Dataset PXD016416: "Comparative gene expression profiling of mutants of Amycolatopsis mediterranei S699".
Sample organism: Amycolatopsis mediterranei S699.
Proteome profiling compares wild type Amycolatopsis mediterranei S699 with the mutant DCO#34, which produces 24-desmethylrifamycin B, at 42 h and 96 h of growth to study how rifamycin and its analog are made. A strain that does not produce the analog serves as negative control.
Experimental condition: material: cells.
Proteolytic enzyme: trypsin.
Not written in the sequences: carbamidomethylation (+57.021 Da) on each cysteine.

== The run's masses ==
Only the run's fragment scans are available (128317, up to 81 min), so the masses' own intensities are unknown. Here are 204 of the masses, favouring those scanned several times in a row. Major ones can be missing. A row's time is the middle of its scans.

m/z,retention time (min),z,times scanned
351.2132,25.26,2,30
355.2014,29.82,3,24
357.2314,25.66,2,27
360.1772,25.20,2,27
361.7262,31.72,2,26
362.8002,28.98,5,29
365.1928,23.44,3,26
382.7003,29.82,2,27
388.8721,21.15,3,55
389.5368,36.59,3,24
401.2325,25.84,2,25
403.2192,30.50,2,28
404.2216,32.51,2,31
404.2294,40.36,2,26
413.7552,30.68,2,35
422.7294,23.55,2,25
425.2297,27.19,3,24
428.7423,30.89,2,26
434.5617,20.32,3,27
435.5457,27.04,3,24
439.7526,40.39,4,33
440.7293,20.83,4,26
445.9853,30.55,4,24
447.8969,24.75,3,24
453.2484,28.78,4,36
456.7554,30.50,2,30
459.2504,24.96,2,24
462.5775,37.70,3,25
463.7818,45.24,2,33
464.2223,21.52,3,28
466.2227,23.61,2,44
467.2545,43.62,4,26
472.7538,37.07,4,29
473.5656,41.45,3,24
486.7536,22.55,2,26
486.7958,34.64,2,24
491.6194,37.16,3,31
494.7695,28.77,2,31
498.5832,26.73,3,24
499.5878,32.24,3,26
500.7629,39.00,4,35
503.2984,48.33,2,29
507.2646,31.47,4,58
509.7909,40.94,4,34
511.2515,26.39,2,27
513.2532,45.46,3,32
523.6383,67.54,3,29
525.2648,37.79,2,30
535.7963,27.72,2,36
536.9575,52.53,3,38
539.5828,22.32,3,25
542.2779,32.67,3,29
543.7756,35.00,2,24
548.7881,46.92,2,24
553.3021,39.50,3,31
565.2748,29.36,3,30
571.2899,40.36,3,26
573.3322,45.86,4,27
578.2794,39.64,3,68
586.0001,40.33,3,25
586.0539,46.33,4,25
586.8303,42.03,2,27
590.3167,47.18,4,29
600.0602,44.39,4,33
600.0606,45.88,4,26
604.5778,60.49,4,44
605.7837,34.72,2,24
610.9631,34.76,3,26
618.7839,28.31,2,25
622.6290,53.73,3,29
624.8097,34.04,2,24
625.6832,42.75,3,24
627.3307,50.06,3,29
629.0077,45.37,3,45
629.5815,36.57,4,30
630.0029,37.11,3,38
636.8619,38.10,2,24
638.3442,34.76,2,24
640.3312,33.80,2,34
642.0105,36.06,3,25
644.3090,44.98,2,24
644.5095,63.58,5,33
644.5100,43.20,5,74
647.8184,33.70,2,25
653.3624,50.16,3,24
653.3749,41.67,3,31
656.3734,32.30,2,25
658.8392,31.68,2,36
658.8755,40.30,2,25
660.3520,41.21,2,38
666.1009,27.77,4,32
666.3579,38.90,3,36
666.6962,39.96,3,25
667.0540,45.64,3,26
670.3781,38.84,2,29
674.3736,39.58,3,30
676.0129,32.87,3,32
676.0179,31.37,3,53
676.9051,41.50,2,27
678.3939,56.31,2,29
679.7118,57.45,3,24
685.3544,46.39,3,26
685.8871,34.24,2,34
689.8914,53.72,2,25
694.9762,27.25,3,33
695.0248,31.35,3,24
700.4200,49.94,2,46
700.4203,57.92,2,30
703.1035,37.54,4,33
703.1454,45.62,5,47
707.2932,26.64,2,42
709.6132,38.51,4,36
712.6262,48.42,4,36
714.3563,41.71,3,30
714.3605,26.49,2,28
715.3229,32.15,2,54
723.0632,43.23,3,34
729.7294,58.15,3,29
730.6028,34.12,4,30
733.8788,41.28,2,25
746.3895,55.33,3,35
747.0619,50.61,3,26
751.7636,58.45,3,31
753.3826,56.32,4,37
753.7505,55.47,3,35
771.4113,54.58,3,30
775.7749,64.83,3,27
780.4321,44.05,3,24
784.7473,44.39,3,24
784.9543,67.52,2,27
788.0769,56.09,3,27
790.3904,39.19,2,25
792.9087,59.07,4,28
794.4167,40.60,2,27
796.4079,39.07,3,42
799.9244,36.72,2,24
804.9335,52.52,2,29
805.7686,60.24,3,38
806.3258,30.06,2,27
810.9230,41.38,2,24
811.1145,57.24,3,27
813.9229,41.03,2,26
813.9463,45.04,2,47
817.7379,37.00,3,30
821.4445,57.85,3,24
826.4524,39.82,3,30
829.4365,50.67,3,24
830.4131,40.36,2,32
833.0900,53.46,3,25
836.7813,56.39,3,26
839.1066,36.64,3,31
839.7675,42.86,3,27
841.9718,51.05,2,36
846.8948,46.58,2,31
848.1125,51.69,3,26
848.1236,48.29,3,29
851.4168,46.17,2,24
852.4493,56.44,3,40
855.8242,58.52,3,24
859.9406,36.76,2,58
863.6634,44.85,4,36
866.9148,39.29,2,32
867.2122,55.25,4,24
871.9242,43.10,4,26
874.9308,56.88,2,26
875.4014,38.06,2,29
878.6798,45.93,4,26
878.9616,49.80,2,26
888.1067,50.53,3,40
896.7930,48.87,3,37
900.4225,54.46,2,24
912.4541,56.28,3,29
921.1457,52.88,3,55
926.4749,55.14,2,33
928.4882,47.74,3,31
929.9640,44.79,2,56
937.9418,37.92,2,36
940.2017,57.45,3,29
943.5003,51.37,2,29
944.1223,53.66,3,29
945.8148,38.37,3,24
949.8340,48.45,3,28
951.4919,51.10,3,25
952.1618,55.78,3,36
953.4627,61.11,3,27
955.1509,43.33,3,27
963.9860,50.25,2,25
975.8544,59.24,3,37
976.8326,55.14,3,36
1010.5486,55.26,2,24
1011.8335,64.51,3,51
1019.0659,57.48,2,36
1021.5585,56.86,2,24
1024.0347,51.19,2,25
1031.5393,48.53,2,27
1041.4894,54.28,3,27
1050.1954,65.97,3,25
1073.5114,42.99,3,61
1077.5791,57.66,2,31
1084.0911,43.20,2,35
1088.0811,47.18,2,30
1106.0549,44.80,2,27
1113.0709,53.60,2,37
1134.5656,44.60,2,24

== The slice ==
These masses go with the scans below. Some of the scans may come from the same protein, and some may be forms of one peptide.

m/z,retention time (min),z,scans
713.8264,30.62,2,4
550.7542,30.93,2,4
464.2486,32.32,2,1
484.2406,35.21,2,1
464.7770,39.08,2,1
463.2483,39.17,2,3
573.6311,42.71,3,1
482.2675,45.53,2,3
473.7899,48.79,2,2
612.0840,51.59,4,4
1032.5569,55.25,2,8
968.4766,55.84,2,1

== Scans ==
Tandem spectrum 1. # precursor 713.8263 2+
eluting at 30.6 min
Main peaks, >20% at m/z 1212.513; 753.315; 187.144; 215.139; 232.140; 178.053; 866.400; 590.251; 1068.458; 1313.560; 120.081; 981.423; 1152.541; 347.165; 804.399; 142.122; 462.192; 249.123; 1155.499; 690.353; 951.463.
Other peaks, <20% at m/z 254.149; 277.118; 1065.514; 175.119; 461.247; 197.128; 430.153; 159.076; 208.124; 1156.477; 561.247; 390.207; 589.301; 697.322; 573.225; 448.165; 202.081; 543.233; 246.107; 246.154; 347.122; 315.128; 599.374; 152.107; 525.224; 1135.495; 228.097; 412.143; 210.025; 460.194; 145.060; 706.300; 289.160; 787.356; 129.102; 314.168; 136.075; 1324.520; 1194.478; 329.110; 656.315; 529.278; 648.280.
Match: ITGSSDLYQDDGR
Reliability: 99%
Assigned peaks:
136.075,immonium Y
145.060,GS internal
159.076,TG internal
175.119,y1
187.144,a2
197.128,b2-H2O
215.139,b2
228.097,TGS-H2O internal
232.140,y2
246.107,TGS internal
254.149,b3-H2O
347.122,GSSD internal
347.165,y3
462.192,y4
561.247,b6
573.225,y5-NH3
590.251,y5
648.280,y12-H2O++
753.315,y6
866.400,y7
981.423,y8
1068.458,y9
1155.499,y10
1212.513,y11
1313.560,y12

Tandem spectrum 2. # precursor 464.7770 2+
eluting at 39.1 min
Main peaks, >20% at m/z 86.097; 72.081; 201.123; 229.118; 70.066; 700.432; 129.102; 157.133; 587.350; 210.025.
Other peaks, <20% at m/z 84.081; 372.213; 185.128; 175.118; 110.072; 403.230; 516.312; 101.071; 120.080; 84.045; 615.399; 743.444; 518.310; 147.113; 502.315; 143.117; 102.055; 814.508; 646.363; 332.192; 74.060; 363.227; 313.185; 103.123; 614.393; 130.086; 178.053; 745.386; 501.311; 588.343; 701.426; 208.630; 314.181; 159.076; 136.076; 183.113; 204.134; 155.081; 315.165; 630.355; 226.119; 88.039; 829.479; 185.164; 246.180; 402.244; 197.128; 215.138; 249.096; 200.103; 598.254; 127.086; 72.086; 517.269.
Match: VEIALAQGK
Reliability: 99%
Assigned peaks:
72.081,immonium V
84.045,immonium E-H2O
84.081,immonium K-NH3
86.097,immonium L/I
101.071,immonium Q
102.055,immonium E
129.102,y1-H2O
130.086,y1-NH3
147.113,y1
200.103,AQ internal
201.123,a2
204.134,y2
229.118,b2
314.181,y3-H2O
315.165,y3-NH3
332.192,y3
403.230,y4
516.312,y5
587.350,y6
700.432,y7
829.479,y8
Probable second peptide in the scan: IAQLVVQR, charge 2, m/z 463.79; its peaks: y1 175.118, b2 185.128, b3 313.185, y3 402.244, y4 501.311, y5 614.393

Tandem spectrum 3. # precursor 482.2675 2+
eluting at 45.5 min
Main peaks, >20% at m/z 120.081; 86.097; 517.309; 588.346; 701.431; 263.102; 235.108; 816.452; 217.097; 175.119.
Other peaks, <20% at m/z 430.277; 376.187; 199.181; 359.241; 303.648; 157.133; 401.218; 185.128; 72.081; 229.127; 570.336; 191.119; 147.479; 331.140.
Match: FDLASALAR
Reliability: 99%
Assigned peaks:
86.097,immonium L/I
120.081,immonium F
157.133,LA-CO internal
175.119,y1
185.128,LA internal
229.127,y2-NH3
235.108,a2
263.102,b2
359.241,y3
376.187,b3
430.277,y4
517.309,y5
570.336,y6-H2O
588.346,y6
701.431,y7
816.452,y8

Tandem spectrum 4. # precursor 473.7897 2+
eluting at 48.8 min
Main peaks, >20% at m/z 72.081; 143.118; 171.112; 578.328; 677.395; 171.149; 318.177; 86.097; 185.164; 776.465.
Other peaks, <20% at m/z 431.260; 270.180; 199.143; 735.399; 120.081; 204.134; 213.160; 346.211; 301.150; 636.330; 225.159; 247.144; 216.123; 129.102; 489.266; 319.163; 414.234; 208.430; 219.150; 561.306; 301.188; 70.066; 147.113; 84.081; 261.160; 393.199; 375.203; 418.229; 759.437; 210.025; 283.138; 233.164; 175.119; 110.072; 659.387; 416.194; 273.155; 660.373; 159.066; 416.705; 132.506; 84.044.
Match: AVVVFLNGK
Reliability: 99%
Assigned peaks:
72.081,immonium V
84.081,immonium K-NH3
86.097,immonium L/I
120.081,immonium F
129.102,y1-H2O
143.118,a2
147.113,y1
171.112,b2
171.149,VV-CO internal
199.143,VV internal
204.134,y2
219.150,VF-CO internal
233.164,FL-CO internal
247.144,VF internal
261.160,FL internal
270.180,b3
301.150,y3-NH3
318.177,y3
346.211,VVF internal
375.203,FLN internal
414.234,y4-NH3
431.260,y4
561.306,y5-NH3
578.328,y5
660.373,y6-NH3
677.395,y6
759.437,y7-NH3
776.465,y7
Probable second peptide in the scan: VIVFAVGDK, charge 2, m/z 474.28; its peaks: b2 213.160, y3 319.163, y4 418.229, y5 489.266, y6 636.330, y7 735.399

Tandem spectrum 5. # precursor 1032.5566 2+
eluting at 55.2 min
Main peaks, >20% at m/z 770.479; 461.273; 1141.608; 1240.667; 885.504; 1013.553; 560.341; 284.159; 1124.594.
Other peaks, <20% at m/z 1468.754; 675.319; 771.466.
Match: LSTFFDLVQQDPIVSQVK
Reliability: 90%
Assigned peaks:
284.159,b3-H2O
461.273,y4
560.341,y5
770.479,y7
885.504,y8
1013.553,y9
1124.594,y10-NH3
1141.608,y10

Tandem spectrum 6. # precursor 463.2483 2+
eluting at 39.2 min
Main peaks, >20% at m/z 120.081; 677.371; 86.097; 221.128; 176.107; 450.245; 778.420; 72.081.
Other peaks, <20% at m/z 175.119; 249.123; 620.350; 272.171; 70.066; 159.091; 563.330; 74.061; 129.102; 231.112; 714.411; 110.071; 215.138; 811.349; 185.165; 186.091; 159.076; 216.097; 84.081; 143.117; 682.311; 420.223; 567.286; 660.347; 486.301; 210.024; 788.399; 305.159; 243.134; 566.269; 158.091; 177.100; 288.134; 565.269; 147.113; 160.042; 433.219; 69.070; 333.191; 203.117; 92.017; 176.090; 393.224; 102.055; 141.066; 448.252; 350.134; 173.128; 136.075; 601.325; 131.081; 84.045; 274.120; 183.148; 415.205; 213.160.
Match: FTGGLGAFR
Reliability: 99%
Assigned peaks:
74.061,immonium T
86.097,immonium L/I
120.081,immonium F
131.081,TG-CO internal
141.066,TG-H2O internal
158.091,y1-NH3
159.076,TG internal
175.119,y1
216.097,TGG internal
221.128,a2
231.112,b2-H2O
249.123,b2
288.134,b3-H2O
305.159,y2-NH3
393.224,y3
433.219,y4-NH3
450.245,y4
563.330,y5
620.350,y6
660.347,y7-NH3
677.371,y7
778.420,y8

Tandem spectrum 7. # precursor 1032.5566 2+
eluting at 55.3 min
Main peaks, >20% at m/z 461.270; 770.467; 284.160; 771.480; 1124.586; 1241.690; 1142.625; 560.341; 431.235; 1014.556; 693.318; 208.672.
The same precursor as scan 5 and at about the same time. Recurring here: that scan's y4, y5 and y7.
Match: LSTFFDLVQQDPIVSQVK
Reliability: 60%
Assigned peaks:
284.160,b3-H2O
431.235,b4-H2O
461.270,y4
560.341,y5
693.318,b6-H2O
770.467,y7
1124.586,y10-NH3

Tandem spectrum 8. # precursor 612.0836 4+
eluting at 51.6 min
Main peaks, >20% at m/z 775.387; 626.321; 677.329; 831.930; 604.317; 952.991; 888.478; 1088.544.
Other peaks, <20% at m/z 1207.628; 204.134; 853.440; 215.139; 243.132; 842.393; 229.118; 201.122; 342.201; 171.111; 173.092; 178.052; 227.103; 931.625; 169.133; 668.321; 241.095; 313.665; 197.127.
Match: LGVTAVELLPVHQFVTDHGLDGK
Reliability: 90%
Assigned peaks:
169.133,PV-CO internal
171.111,b2
173.092,TA internal
197.127,PV internal
201.122,VT internal
204.134,y2
215.139,EL-CO internal
229.118,VE internal
243.132,EL internal
313.665,y6++
342.201,VEL internal
626.321,y6
668.321,y12-H2O++
677.329,y12++
775.387,y14++
831.930,y15++
842.393,y8
888.478,y16++
952.991,y17++
1088.544,y10

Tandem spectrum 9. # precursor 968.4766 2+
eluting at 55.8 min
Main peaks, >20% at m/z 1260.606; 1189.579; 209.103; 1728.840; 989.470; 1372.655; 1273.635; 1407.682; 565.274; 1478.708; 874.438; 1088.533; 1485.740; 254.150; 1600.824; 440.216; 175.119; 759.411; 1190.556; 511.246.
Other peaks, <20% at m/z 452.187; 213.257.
Match: ASLADAFATVDDGEVWLR
Reliability: 99%
Assigned peaks:
175.119,y1
254.150,b3-H2O
440.216,b5-H2O
511.246,b6-H2O
759.411,y6
874.438,y7
989.470,y8
1088.533,y9
1189.579,y10
1260.606,y11
1407.682,y12
1478.708,y13

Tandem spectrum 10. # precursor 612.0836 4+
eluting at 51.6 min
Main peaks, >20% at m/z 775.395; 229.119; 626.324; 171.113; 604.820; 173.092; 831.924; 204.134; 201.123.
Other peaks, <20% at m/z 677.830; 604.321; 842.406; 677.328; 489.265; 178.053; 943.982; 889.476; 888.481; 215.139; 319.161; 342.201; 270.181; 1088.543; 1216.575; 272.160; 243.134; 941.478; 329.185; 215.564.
Same precursor as scan 8 and at about the same time. The peaks in common include that scan's y2, y6, y8, y10, y12++, y14++, y15++ and y16++.
Match: LGVTAVELLPVHQFVTDHGLDGK
Reliability: 99%
Assigned peaks:
171.113,b2
173.092,TA internal
201.123,VT internal
204.134,y2
215.139,EL-CO internal
229.119,VE internal
243.134,EL internal
270.181,b3
272.160,VTA internal
319.161,y3
342.201,VEL internal
489.265,y5
626.324,y6
677.328,y12++
677.830,y12++ M+1
775.395,y14++
831.924,y15++
842.406,y8
888.481,y16++
941.478,y9
943.982,y17-H2O++
1088.543,y10
1216.575,y11

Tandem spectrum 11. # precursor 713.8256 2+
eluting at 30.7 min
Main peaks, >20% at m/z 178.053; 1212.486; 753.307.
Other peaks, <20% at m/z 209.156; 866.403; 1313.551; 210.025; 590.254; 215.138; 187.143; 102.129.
The same precursor as scan 1 and at about the same time. The peaks in common include scan 1's b2, y5, y6, y7 and y12.
Match: ITGSSDLYQDDGR
Reliability: 90%
Assigned peaks:
187.143,a2
215.138,b2
590.254,y5
753.307,y6
866.403,y7
1313.551,y12

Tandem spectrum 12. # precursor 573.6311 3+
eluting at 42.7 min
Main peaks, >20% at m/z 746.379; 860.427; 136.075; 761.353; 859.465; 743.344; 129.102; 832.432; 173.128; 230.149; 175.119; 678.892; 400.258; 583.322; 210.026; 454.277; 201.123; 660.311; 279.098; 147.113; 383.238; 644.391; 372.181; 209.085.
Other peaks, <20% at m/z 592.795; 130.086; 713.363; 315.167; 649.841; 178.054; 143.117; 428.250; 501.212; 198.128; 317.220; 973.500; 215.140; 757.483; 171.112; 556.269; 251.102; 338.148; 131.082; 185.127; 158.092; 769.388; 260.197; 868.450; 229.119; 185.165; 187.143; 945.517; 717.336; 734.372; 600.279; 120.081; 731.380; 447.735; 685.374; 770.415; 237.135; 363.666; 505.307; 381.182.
Match: RPYNETVIYEAHVK
Reliability: 99%
Assigned peaks:
129.102,y1-H2O
130.086,y1-NH3
136.075,immonium Y
147.113,y1
173.128,TV-CO internal
201.123,TV internal
237.135,b2-NH3
338.148,EAH internal
372.181,b6-H2O++
381.182,b6++
383.238,y3
454.277,y4
501.212,YEAH internal
583.322,y5
660.311,b5
743.344,b6-H2O
746.379,y6
761.353,b6
832.432,a7
859.465,y7
860.427,b7
945.517,a8
973.500,b8

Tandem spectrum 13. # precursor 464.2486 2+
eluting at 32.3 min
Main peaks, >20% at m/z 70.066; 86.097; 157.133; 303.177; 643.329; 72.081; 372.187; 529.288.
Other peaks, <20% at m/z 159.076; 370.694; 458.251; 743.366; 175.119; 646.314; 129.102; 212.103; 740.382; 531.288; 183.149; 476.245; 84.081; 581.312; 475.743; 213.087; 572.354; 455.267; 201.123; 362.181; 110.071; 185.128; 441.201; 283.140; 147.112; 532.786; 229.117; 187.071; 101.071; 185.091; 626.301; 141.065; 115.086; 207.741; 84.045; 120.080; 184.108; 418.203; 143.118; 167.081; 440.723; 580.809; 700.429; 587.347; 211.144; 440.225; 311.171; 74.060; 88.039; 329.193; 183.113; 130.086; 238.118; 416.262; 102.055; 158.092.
Match: AIPDLDQR
Reliability: 99%
Assigned peaks:
70.066,immonium P
84.045,immonium Q-NH3
86.097,immonium L/I
88.039,immonium D
101.071,immonium Q
157.133,a2
158.092,y1-NH3
175.119,y1
183.149,IP-CO internal
185.091,PD-CO internal
185.128,b2
201.123,DL-CO internal
211.144,IP internal
213.087,PD internal
229.117,DL internal
303.177,y2
372.187,y6++
418.203,y3
531.288,y4
646.314,y5
743.366,y6
Probable second peptide in the scan: DAPNAPWR, charge 2, m/z 463.73; its peaks: b2 187.071, y3 458.251, y4 529.288, y5 643.329, y6 740.382

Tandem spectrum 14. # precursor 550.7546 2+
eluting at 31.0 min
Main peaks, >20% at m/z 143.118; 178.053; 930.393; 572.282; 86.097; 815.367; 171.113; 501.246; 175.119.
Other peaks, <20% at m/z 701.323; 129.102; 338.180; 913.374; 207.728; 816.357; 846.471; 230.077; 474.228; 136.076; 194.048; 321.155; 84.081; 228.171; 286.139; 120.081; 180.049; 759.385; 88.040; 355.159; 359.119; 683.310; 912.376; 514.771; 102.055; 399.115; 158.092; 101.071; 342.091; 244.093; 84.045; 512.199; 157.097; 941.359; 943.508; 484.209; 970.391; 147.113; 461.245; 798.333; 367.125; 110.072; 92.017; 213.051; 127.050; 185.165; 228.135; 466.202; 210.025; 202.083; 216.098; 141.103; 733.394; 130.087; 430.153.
Match: GIDNEAYYR
Reliability: 99%
Assigned peaks:
84.045,immonium E-H2O
86.097,immonium L/I
88.040,immonium D
102.055,immonium E
136.076,immonium Y
143.118,a2
158.092,y1-NH3
171.113,b2
175.119,y1
202.083,DN-CO internal
216.098,NE-CO internal
230.077,DN internal
244.093,NE internal
286.139,b3
321.155,y2-NH3
338.180,y2
359.119,DNE internal
430.153,DNEA internal
501.246,y3
512.199,b5-NH3
572.282,y4
683.310,y5-H2O
701.323,y5
798.333,y6-NH3
815.367,y6
912.376,y7-H2O
913.374,y7-NH3
930.393,y7

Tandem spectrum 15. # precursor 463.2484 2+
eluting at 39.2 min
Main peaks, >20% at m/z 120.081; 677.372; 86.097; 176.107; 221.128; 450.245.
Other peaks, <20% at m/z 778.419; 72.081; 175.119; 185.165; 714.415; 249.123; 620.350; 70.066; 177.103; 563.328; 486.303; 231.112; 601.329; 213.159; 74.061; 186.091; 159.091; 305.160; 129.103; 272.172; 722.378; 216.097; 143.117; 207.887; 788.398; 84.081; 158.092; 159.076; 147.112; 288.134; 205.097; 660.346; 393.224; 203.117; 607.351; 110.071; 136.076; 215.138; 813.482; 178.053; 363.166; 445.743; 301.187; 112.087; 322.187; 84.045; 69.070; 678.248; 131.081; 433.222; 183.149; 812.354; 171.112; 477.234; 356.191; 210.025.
Same precursor as scan 6 and at about the same time. Shared peaks include that scan's b2, y1, y3, y4, y5, y6, y7 and y8.
Match: FTGGLGAFR
Reliability: 99%
Assigned peaks:
74.061,immonium T
86.097,immonium L/I
112.087,immonium R-NH3
120.081,immonium F
131.081,TG-CO internal
143.117,GL-CO internal
158.092,y1-NH3
159.076,TG internal
171.112,GL internal
175.119,y1
216.097,TGG internal
221.128,a2
231.112,b2-H2O
249.123,b2
288.134,b3-H2O
305.160,y2-NH3
322.187,y2
363.166,b4
393.224,y3
433.222,y4-NH3
450.245,y4
563.328,y5
620.350,y6
660.346,y7-NH3
677.372,y7
778.419,y8
Probable second peptide in the scan: IVLDTLPR, charge 2, m/z 463.79; its peaks: b2 213.159, y2 272.172, y4 486.303, y5 601.329, y6 714.415, y7 813.482

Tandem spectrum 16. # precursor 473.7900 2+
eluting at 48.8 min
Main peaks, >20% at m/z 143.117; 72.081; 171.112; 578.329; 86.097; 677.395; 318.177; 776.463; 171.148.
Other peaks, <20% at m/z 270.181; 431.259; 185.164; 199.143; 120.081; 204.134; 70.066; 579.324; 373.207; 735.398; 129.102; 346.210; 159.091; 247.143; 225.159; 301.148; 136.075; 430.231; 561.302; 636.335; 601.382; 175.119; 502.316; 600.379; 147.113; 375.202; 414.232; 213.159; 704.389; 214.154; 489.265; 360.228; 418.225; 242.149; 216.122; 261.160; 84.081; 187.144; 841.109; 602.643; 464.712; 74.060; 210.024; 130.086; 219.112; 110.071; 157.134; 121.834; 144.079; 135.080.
Same precursor as scan 4 and at about the same time. Shared peaks include scan 4's b3, y1, y2, y3, y4, y5, y6 and y7.
Match: AVVVFLNGK
Reliability: 99%
Assigned peaks:
72.081,immonium V
84.081,immonium K-NH3
86.097,immonium L/I
120.081,immonium F
129.102,y1-H2O
130.086,y1-NH3
143.117,a2
147.113,y1
171.112,b2
171.148,VV-CO internal
199.143,VV internal
204.134,y2
247.143,VF internal
261.160,FL internal
270.181,b3
301.148,y3-NH3
318.177,y3
346.210,VVF internal
360.228,VFL internal
375.202,FLN internal
414.232,y4-NH3
431.259,y4
561.302,y5-NH3
578.329,y5
677.395,y6
776.463,y7

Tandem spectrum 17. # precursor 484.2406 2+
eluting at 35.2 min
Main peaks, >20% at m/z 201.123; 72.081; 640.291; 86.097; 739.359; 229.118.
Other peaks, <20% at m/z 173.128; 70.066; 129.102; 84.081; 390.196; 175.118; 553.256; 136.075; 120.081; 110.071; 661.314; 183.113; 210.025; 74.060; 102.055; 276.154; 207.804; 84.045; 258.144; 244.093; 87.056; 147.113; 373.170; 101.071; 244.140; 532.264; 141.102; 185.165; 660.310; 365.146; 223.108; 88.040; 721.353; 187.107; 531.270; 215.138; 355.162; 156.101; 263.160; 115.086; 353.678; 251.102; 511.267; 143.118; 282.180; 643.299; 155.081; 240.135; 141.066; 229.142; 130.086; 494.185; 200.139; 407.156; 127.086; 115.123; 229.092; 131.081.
Match: DLVSYNEK
Reliability: 99%
Assigned peaks:
72.081,immonium V
84.045,immonium E-H2O
84.081,immonium K-NH3
86.097,immonium L/I
87.056,immonium N
88.040,a1
102.055,immonium E
129.102,y1-H2O
130.086,y1-NH3
136.075,immonium Y
147.113,y1
187.107,VS internal
201.123,a2
223.108,SY-CO internal
229.118,b2
244.093,NE internal
251.102,SY internal
258.144,y2-H2O
276.154,y2
365.146,SYN internal
373.170,y3-NH3
390.196,y3
407.156,YNE internal
494.185,SYNE internal
553.256,y4
640.291,y5
721.353,y6-H2O
739.359,y6

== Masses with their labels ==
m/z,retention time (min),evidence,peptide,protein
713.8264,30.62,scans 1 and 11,ITGSSDLYQDDGR,Glycogen debranching enzyme GlgX (A0A9R0U7U9)
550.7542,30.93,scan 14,GIDNEAYYR,Glycogen debranching enzyme GlgX (A0A9R0U7U9)
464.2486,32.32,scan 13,AIPDLDQR,Glycogen debranching enzyme GlgX (A0A9R0U7U9)
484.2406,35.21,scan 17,DLVSYNEK,Glycogen debranching enzyme GlgX (A0A9R0U7U9)
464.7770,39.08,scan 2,VEIALAQGK,smpB
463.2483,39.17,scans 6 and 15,FTGGLGAFR,Glycogen debranching enzyme GlgX (A0A9R0U7U9)
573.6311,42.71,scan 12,RPYNETVIYEAHVK,Glycogen debranching enzyme GlgX (A0A9R0U7U9)
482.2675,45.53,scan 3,FDLASALAR,Glycogen debranching enzyme GlgX (A0A9R0U7U9)
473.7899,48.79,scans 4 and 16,AVVVFLNGK,Glycogen debranching enzyme GlgX (A0A9R0U7U9)
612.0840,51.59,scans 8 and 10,LGVTAVELLPVHQFVTDHGLDGK,Glycogen debranching enzyme GlgX (A0A9R0U7U9)
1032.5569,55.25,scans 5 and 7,LSTFFDLVQQDPIVSQVK,Glycogen debranching enzyme GlgX (A0A9R0U7U9)
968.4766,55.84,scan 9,ASLADAFATVDDGEVWLR,smpB

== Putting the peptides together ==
- Scans 1, 3, 4, 5, 6, 8, 10, 11, 12, 13, 14, 15, 16 and 17: 10 peptides of Glycogen debranching enzyme GlgX (RAM_13170, A0A9R0U7U9). These scans cover residues 149-162, 194-216, 286-294, 342-350, 358-375, 426-438, 457-464, 560-568 and 616-632 of its 708 residues. Scan 7 may belong here too.
- Scans 2 and 9: 2 peptides of SsrA-binding protein (smpB, A0A9R0U6N0). These scans cover residues 45-62 and 120-128 of its 160 residues.